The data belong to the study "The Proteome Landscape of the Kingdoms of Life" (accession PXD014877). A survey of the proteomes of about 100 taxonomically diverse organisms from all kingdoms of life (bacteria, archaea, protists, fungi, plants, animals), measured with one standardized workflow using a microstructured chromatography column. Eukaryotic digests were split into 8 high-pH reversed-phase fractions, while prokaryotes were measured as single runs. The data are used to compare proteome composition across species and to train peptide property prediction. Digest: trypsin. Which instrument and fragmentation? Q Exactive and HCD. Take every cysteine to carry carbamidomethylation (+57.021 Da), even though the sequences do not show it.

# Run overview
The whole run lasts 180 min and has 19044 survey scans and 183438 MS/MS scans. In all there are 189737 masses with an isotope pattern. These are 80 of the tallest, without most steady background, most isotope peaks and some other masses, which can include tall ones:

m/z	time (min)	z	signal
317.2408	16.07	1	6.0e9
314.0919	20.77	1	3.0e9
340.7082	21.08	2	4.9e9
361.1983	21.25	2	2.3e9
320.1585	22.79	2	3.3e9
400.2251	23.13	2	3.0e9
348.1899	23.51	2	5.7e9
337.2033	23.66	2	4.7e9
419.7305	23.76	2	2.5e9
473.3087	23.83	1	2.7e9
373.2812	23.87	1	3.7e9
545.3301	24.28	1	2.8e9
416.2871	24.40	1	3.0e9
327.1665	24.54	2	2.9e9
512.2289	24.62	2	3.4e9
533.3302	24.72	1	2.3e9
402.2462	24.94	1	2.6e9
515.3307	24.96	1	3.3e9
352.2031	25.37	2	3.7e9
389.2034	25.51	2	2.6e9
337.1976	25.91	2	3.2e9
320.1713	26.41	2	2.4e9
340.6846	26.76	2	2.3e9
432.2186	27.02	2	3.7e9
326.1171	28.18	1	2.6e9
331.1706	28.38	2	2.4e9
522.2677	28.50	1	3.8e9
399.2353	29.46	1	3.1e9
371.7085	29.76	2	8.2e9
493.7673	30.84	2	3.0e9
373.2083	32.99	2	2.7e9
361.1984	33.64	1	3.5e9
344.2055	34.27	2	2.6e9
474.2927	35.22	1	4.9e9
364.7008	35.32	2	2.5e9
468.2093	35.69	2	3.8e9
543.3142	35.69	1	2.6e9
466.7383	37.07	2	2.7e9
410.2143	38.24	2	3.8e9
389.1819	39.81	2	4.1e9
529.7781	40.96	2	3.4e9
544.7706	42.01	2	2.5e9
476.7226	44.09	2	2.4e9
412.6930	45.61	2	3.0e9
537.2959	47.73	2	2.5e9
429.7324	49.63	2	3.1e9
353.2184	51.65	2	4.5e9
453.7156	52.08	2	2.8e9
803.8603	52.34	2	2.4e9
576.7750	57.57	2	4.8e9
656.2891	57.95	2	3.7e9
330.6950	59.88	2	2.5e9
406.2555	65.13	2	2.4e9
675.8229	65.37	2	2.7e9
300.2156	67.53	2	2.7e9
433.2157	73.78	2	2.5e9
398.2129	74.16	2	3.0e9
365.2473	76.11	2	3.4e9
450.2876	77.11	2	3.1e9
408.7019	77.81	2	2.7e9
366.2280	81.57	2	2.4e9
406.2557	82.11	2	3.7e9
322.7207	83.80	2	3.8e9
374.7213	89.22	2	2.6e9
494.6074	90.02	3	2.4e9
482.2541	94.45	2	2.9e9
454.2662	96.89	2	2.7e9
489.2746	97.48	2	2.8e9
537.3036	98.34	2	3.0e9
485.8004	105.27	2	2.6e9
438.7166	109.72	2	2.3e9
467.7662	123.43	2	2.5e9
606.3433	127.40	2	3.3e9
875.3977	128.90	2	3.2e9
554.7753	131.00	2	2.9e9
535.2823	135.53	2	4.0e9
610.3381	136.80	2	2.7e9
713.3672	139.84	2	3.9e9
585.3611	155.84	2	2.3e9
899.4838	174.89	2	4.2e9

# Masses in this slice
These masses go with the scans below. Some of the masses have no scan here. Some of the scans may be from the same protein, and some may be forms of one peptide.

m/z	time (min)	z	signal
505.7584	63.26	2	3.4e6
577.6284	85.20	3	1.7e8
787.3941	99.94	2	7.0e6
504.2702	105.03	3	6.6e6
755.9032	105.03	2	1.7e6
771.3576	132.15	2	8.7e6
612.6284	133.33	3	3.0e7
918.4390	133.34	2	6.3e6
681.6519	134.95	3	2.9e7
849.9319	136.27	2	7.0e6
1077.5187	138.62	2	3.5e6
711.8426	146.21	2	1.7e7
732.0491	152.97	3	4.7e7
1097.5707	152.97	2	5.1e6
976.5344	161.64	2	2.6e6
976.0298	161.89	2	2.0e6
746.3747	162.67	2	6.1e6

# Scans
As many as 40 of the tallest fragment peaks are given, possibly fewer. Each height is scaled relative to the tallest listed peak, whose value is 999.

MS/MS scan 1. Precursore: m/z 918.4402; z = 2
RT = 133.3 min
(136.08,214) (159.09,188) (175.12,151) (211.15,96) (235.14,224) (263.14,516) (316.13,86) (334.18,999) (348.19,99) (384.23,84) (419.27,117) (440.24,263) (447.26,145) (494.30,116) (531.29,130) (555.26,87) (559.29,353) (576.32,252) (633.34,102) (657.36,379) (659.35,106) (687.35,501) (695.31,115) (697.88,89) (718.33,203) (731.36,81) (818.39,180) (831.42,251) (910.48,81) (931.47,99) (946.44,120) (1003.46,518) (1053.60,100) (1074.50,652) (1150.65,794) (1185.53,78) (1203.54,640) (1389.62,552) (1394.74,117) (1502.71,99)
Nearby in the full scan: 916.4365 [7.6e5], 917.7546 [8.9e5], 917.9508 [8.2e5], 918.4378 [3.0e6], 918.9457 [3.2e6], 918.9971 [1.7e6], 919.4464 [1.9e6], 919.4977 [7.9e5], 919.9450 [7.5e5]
Interpreted peaks: 175.12: y(1) +R, 440.24: y(3) +QH, 555.26: y(4) +D, 718.33: y(5) +Y, 831.42: y(6) +I, 946.44: y(7) +D, 1003.46: y(8) +G, 1074.50: y(9) +A, 1203.54: y(10) +E, 1389.62: y(11) +W, 695.31: y(11)^2+, 1502.71: y(12) +L, 263.14: b(2) +VY, 334.18: b(3) +A, 447.26: b(4) +L, 633.34: b(5) +W, 1185.53: y(10)-H2O, 235.14: a(2), 419.27: a(4), 316.13: int(WE), 348.19: int(YAL), 136.08: immonium Y, 159.09: immonium W
Candidate sequences:
- VYALWEAGDIYDQHR, high

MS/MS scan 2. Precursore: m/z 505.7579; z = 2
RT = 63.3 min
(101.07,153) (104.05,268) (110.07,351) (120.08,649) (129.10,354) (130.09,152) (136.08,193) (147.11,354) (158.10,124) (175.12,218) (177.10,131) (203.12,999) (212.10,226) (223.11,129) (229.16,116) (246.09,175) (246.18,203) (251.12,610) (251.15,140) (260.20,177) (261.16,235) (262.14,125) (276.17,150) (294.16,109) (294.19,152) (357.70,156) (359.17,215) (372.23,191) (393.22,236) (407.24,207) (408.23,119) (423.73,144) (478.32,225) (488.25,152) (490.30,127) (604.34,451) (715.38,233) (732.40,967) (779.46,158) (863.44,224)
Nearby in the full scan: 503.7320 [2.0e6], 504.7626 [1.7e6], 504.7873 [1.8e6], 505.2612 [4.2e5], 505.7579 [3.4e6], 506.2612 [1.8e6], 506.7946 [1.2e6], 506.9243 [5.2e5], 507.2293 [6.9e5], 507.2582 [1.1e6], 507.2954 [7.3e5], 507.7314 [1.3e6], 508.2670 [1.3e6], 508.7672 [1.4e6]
Interpreted peaks: 175.12: y(1) +R, 276.17: y(2) +T, 490.30: y(4) +TL, 604.34: y(5) +N, 732.40: y(6) +Q, 863.44: y(7) +M, 372.23: y(3)-NH3, 715.38: y(6)-NH3, 357.70: y(6)-H2O^2+, 251.12: a(2), 101.07: immonium Q, 104.05: immonium M, 120.08: immonium F
Candidate sequences:
- FMQNTLTR, high

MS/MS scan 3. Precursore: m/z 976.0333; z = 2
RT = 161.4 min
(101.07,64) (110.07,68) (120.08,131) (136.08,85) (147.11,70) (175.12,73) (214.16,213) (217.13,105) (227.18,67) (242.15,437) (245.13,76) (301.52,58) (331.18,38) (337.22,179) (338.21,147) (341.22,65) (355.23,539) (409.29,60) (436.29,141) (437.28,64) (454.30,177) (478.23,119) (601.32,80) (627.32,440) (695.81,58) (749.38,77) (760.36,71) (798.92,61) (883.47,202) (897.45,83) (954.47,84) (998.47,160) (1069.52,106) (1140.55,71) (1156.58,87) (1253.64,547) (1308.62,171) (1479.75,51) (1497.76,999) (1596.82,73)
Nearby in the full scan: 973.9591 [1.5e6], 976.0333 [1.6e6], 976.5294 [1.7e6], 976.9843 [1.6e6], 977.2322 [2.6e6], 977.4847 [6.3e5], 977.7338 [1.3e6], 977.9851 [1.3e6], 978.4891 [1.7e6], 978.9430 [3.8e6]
Interpreted peaks: 147.11: y(1) +K, 601.32: y(5), 1156.58: y(11), 1253.64: y(12) +P, 627.32: y(12)^2+, 1497.76: y(14) +PF, 749.38: y(14)^2+, 1596.82: y(15) +V, 798.92: y(15)^2+, 242.15: b(2) +QI, 355.23: b(3) +L, 454.30: b(4) +V, 1479.75: y(14)-H2O, 337.22: b(3)-H2O, 338.21: b(3)-NH3, 436.29: b(4)-H2O, 437.28: b(4)-NH3, 101.07: a(1), 214.16: a(2), 217.13: int(PF-CO), 227.18: int(IL), 245.13: int(PF), 120.08: immonium F
Candidate sequences:
- QILVPFPPQTAASPDELK, fairly high

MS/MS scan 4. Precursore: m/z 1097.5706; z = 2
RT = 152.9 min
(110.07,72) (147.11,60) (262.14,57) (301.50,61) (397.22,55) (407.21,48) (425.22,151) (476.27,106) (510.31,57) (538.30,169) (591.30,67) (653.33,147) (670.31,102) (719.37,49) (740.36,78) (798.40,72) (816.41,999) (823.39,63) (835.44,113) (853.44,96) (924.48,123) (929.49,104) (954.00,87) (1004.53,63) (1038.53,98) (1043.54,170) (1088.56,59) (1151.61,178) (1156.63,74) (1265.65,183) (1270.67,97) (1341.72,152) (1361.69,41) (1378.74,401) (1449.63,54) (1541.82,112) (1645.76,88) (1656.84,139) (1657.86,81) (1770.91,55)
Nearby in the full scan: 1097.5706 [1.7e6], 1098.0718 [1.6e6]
Interpreted peaks: 147.11: y(1) +K, 262.14: y(2) +D, 476.27: y(4) +TL, 591.30: y(5) +D, 719.37: y(7) +GA, 816.41: y(8) +P, 929.49: y(9) +I, 1043.54: y(10) +N, 1156.63: y(11) +I, 1270.67: y(12) +N, 1341.72: y(13) +A, 1541.82: y(15) +SL, 1656.84: y(16) +D, 954.00: y(18)^2+ +HL, 1004.53: y(19)^2+ +T, 425.22: b(4), 538.30: b(5) +L, 653.33: b(6) +D, 740.36: b(7) +S, 853.44: b(8) +L, 924.48: b(9) +A, 1038.53: b(10) +N, 1151.61: b(11) +I, 1265.65: b(12) +N, 1378.74: b(13) +I, 798.40: y(8)-H2O, 407.21: b(4)-H2O, 835.44: b(8)-H2O, 1361.69: b(13)-NH3, 397.22: a(4), 510.31: a(5), 1088.56: precursor-H2O^2+, 110.07: immonium H
Candidate sequences:
- SVTHLDSLANINIPGADTLDK, high

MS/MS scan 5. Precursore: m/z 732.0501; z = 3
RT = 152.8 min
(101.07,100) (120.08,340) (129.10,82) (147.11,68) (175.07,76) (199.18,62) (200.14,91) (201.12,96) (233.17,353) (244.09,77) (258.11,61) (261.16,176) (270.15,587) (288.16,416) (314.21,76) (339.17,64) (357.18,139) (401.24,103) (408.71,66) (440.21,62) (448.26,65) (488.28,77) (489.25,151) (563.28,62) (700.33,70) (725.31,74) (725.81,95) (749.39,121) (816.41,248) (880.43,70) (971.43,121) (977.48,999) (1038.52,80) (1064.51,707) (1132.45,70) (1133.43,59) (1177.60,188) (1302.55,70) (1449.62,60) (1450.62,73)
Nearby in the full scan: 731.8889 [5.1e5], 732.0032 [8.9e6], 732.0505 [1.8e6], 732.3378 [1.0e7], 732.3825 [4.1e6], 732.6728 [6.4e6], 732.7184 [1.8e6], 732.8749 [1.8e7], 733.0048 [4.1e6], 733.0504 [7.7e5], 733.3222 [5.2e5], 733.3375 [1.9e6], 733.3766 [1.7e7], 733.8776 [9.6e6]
The same neutral mass as scan 4, at another charge and at about the same time. Recurring here: that scan's b(10), y(1) and y(8).
Interpreted peaks: 147.11: y(1) +K, 816.41: y(8), 408.71: y(8)^2+, 288.16: b(3) +SVT, 1038.52: b(10), 129.10: y(1)-H2O, 270.15: b(3)-H2O, 244.09: int(GAD)
Candidate sequences:
- SVTHLDSLANINIPGADTLDK, low

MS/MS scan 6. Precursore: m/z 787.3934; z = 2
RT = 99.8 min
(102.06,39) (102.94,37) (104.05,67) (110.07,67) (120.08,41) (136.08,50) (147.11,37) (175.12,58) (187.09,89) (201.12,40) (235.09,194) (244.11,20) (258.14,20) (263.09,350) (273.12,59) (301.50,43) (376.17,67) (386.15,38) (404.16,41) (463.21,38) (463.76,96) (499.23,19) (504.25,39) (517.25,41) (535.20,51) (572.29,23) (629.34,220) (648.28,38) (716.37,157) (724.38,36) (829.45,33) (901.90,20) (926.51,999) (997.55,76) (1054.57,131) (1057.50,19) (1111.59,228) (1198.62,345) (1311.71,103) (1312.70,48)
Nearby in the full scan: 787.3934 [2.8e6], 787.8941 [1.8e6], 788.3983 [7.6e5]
Interpreted peaks: 175.12: y(1) +R, 629.34: y(5), 716.37: y(6) +S, 829.45: y(7) +L, 926.51: y(8) +P, 463.76: y(8)^2+, 997.55: y(9) +A, 1054.57: y(10) +G, 1111.59: y(11) +G, 1198.62: y(12) +S, 1311.71: y(13) +L, 263.09: b(2) +MM, 376.17: b(3) +L, 648.28: b(7), 235.09: a(2), 201.12: int(LS), 258.14: int(LSG), 273.12: int(SGGA), 104.05: immonium M
Candidate sequences:
- MMLSGGAPLSPQTQR, high

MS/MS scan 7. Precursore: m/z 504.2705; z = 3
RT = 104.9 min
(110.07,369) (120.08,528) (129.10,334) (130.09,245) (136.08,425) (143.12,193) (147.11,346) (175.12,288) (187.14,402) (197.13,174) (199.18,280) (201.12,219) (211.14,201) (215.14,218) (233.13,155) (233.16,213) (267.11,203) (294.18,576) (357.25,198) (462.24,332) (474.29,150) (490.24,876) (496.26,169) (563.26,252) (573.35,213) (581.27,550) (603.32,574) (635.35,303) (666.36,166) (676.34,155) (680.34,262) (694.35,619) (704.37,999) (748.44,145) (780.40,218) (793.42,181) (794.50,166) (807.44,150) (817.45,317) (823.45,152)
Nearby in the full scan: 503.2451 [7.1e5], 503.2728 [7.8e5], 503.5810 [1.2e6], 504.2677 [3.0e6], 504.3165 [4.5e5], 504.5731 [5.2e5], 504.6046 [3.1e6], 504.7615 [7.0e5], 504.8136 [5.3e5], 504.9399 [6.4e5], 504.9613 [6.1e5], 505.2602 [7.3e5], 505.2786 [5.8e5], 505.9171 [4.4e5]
Interpreted peaks: 175.12: y(1) +R, 490.24: y(4) +NNS, 603.32: y(5) +L, 704.37: y(6) +T, 817.45: y(7) +L, 267.11: b(2) +EH, 581.27: b(6), 694.35: b(7) +I, 807.44: b(8) +L, 563.26: b(6)-H2O, 676.34: b(7)-H2O, 187.14: int(LT-CO), 197.13: int(LT-H2O), 215.14: int(LT), 110.07: immonium H
Candidate sequences:
- EHSGIGILTLNNSR, high

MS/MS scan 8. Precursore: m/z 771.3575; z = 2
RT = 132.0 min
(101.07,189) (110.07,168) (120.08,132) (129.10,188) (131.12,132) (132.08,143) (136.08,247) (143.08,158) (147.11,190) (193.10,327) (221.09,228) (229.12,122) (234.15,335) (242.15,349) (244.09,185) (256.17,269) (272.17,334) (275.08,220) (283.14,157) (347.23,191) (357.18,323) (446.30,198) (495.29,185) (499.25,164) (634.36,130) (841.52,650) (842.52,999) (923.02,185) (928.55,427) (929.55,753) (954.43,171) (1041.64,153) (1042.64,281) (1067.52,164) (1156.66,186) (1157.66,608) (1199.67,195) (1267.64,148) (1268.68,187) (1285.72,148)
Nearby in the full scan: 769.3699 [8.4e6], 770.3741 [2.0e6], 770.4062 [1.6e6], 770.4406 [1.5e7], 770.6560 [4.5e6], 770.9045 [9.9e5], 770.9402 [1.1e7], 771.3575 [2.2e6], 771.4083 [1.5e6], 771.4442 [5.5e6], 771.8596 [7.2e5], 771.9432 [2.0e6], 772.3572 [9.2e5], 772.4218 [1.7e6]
Interpreted peaks: 147.11: y(1) +K, 954.43: y(8), 1067.52: y(9) +I, 1267.64: y(11) +SL, 275.08: b(2) +NC, 129.10: y(1)-H2O, 136.08: immonium Y
Candidate sequences:
- NCSLIDNICAYAK, fairly high

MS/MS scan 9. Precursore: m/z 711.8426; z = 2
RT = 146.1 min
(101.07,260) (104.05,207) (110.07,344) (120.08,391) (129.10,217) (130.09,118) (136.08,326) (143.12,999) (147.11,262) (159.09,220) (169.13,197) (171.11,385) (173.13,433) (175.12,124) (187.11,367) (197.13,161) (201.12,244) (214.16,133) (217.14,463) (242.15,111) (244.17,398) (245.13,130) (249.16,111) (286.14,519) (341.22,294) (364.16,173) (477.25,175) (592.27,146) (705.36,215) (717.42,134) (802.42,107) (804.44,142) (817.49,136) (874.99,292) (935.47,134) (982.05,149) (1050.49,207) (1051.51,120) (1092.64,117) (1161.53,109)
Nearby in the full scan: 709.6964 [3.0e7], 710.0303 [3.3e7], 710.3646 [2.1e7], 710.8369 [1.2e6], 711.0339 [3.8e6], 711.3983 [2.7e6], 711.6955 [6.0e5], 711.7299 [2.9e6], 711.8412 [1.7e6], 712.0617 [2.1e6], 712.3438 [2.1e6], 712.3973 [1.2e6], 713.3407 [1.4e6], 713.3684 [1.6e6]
Interpreted peaks: 147.11: y(1) +K, 364.16: y(3) +GC, 477.25: y(4) +I, 592.27: y(5) +D, 705.36: y(6) +L, 804.44: y(7) +V, 935.47: y(8) +M, 1050.49: y(9) +D, 245.13: b(2) +ML, 129.10: y(1)-H2O, 130.09: y(1)-NH3, 1161.53: y(10)-NH3, 217.14: a(2), 286.14: int(DIG), 101.07: immonium Q, 104.05: immonium M
Candidate sequences:
- MLQDMVLDIGCK, high

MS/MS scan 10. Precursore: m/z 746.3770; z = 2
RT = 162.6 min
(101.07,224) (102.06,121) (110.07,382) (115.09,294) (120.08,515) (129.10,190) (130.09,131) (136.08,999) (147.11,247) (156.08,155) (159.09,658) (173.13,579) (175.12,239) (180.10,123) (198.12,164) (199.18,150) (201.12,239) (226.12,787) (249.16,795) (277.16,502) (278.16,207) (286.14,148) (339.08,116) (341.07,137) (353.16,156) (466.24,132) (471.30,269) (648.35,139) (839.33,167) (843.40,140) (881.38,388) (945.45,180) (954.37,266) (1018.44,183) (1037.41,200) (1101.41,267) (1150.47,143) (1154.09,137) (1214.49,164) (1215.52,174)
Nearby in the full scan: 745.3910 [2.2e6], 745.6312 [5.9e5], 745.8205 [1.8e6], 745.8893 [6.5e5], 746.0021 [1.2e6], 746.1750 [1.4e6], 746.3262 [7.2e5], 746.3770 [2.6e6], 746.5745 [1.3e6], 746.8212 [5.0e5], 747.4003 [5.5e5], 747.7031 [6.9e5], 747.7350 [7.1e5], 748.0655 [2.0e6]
Interpreted peaks: -
Candidate sequences: unassigned

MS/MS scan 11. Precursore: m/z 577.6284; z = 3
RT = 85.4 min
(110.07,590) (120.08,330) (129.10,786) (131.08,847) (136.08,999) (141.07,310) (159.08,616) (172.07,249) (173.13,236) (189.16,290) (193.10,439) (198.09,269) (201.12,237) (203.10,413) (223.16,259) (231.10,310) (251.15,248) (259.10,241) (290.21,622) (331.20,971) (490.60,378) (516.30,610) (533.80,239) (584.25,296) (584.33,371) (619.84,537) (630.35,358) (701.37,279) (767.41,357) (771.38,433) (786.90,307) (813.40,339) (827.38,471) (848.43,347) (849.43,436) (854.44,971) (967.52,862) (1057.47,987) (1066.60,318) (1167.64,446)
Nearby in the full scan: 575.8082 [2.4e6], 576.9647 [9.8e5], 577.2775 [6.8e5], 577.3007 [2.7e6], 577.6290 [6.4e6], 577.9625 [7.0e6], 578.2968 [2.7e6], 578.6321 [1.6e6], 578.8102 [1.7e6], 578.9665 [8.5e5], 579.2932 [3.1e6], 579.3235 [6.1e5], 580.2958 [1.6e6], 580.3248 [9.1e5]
Interpreted peaks: -
Candidate sequences: unknown

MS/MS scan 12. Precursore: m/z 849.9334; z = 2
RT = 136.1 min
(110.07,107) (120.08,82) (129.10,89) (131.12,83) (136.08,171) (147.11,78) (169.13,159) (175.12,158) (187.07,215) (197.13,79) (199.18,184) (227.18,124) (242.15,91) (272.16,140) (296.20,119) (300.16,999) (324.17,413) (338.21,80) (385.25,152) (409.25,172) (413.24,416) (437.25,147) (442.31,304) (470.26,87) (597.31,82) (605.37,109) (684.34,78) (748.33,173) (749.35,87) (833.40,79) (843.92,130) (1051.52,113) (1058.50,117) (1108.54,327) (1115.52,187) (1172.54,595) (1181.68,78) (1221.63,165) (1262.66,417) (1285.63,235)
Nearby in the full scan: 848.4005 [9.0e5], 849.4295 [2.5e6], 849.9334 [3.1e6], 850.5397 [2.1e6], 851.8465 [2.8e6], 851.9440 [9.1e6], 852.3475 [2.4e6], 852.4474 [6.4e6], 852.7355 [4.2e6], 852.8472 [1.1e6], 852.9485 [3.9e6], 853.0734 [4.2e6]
Interpreted peaks: 147.11: y(1) +K, 748.33: y(6), 1058.50: y(9) +PNV, 1115.52: y(10) +G, 1172.54: y(11) +G, 1285.63: y(12) +I, 187.07: b(2) +GE, 300.16: b(3) +I, 413.24: b(4) +I, 129.10: y(1)-H2O, 684.34: y(6)-CH4SO, 1051.52: y(10)-CH4SO, 1108.54: y(11)-CH4SO, 1221.63: y(12)-CH4SO, 272.16: a(3), 385.25: a(4), 199.18: int(II-CO), 227.18: int(II), 120.08: immonium F, 136.08: immonium Y
Candidate sequences:
- GEIIIGGPNVSM(ox)GYFK with an M+1 precursor, high

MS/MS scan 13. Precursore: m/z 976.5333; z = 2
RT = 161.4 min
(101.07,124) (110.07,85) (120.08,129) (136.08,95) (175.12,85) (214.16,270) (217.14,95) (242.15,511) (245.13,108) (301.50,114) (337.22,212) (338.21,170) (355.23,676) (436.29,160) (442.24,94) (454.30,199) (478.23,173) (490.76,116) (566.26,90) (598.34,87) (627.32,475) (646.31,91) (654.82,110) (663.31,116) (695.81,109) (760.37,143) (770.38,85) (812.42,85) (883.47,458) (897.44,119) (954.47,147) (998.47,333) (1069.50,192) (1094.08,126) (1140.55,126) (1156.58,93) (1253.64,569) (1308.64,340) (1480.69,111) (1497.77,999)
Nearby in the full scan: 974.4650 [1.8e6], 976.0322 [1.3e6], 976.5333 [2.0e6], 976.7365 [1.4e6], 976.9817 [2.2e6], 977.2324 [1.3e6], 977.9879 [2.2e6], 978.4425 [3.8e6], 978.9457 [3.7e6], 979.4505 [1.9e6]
Interpreted peaks: 1156.58: y(11), 1253.64: y(12) +P, 627.32: y(12)^2+, 1497.77: y(14) +PF, 242.15: b(2) +QI, 355.23: b(3) +L, 454.30: b(4) +V, 812.42: y(8)-H2O, 337.22: b(3)-H2O, 338.21: b(3)-NH3, 436.29: b(4)-H2O, 101.07: a(1), 214.16: a(2), 217.14: int(PF-CO), 245.13: int(PF), 120.08: immonium F
Candidate sequences:
- QILVPFPPQTAASPDELK with an M+1 precursor, fairly high

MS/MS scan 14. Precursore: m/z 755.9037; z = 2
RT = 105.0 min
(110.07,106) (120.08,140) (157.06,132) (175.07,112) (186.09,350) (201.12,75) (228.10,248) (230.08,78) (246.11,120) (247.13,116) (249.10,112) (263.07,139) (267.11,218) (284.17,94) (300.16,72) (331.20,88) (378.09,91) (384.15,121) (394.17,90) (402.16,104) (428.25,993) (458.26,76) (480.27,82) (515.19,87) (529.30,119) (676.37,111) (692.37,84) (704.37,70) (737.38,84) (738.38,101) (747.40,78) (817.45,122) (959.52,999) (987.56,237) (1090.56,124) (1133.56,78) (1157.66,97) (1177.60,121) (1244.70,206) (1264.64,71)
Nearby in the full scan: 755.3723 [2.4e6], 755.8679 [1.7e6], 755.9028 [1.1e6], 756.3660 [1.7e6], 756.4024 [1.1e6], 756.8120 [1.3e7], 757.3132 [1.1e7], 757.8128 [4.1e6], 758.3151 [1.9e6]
The same neutral mass as scan 7, at another charge and at about the same time. Shared peaks include scan 7's b(2), y(6) and y(7).
Interpreted peaks: 704.37: y(6), 817.45: y(7) +L, 987.56: y(9) +GI, 1157.66: y(11) +GI, 1244.70: y(12) +S, 267.11: b(2) +EH, 249.10: b(2)-H2O, 747.40: precursor-NH3^2+, 110.07: immonium H
Candidate sequences:
- EHSGIGILTLNNSR, fairly high
Probably mixed in: SSASSMPSVFTPPSK (2+, m/z 755.37): 175.07: b(2), 246.11: b(3), 331.20: y(3), 428.25: y(4), 529.30: y(5), 676.37: y(6), 959.52: y(9), 1090.56: y(10), 1177.60: y(11)

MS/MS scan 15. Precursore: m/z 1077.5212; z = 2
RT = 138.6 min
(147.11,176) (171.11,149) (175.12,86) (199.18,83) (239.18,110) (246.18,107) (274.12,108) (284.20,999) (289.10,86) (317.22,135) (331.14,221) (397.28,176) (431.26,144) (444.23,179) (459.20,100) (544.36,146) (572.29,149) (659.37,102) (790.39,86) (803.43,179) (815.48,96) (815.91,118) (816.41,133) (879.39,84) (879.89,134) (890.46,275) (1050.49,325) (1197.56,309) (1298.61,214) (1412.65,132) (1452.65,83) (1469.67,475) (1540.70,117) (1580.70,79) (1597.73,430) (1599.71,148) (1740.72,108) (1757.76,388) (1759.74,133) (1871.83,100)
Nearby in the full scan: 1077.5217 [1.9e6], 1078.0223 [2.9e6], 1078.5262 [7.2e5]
Interpreted peaks: 147.11: y(1) +K, 246.18: y(2) +V, 317.22: y(3) +A, 431.26: y(4) +N, 659.37: y(6) +DL, 803.43: y(8) +GS, 890.46: y(9) +S, 1050.49: y(10) +C, 1197.56: y(11) +F, 1298.61: y(12) +T, 1412.65: y(13) +N, 1469.67: y(14) +G, 1540.70: y(15) +A, 1597.73: y(16) +G, 1757.76: y(17) +C, 879.39: y(17)^2+, 171.11: b(2) +GL, 284.20: b(3) +I, 397.28: b(4) +I, 1452.65: y(14)-NH3, 1580.70: y(16)-NH3, 1740.72: y(17)-NH3, 274.12: int(IC), 289.10: int(CGA), 331.14: int(ICG), 444.23: int(IICG), 879.89: y(17)^2+ M+1
Candidate sequences:
- GLIICGAGNTFCSGSDLNAVK, high

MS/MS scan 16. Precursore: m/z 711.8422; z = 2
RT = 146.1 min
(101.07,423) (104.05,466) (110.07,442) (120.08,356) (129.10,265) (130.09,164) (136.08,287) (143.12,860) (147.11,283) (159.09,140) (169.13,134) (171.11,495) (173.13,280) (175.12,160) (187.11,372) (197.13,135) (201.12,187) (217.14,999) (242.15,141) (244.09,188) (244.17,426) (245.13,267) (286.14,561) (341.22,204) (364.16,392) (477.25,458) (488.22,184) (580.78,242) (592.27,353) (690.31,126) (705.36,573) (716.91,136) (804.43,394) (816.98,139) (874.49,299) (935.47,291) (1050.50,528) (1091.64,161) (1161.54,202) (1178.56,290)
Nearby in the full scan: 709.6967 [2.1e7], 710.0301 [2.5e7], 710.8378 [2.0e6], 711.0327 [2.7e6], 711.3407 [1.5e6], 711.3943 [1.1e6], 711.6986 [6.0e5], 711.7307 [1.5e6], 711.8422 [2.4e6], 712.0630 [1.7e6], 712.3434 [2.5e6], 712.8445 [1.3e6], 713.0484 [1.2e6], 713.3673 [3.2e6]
The same precursor as scan 9 and at about the same time. Recurring here: scan 9's y(1), y(3), y(4), y(5), y(6), y(7), y(8) and y(9).
Interpreted peaks: 147.11: y(1) +K, 364.16: y(3) +GC, 477.25: y(4) +I, 592.27: y(5) +D, 705.36: y(6) +L, 804.43: y(7) +V, 935.47: y(8) +M, 1050.50: y(9) +D, 1178.56: y(10) +Q, 245.13: b(2) +ML, 488.22: b(4) +QD, 129.10: y(1)-H2O, 130.09: y(1)-NH3, 1161.54: y(10)-NH3, 580.78: y(10)-H2O^2+, 217.14: a(2), 143.12: int(IG-CO), 171.11: int(IG), 242.15: int(LQ), 244.09: int(QD), 286.14: int(DIG), 101.07: immonium Q, 104.05: immonium M
Candidate sequences:
- MLQDMVLDIGCK, high

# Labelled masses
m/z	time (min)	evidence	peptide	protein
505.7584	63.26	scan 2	FMQNTLTR	ECHDC1
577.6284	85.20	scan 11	unlabelled	-
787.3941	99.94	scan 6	MMLSGGAPLSPQTQR	ACSL4
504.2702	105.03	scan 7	EHSGIGILTLNNSR	ECHDC1
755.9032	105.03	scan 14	EHSGIGILTLNNSR	ECHDC1
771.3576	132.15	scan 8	NCSLIDNICAYAK	ACSL4
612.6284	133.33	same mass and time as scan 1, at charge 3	VYALWEAGDIYDQHR	POLR3E
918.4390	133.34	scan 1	VYALWEAGDIYDQHR	POLR3E
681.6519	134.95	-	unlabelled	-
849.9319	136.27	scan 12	GEIIIGGPNVSM(ox)GYFK with an M+1 precursor	ACSL4
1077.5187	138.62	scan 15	GLIICGAGNTFCSGSDLNAVK	ECHDC1
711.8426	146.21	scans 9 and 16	MLQDMVLDIGCK	POLR3E
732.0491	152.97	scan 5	SVTHLDSLANINIPGADTLDK (uncertain)	ACSL4, if the peptide is right
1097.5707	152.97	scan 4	SVTHLDSLANINIPGADTLDK	ACSL4
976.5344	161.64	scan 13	QILVPFPPQTAASPDELK with an M+1 precursor	POLR3E
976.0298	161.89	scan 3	QILVPFPPQTAASPDELK	POLR3E
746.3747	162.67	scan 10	unlabelled	-

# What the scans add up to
- Scans 1, 3, 9, 13 and 16: 3 peptides of RNA polymerase III subunit E (POLR3E, A0A8V0Z9L9). These scans cover residues 616-660 of its 714 residues.
- Scans 2, 7, 14 and 15: 3 peptides of Ethylmalonyl-CoA decarboxylase (ECHDC1, F1NB38). These scans cover residues 54-67, 95-115 and 129-136 of its 298 residues.
- Scans 4, 6, 8 and 12: 4 peptides of long-chain-fatty-acid--CoA ligase (ACSL4, A0A8V0YSN7). These scans cover residues 61-81, 438-452, 517-532 and 594-606 of its 711 residues. Scan 5 may belong here too.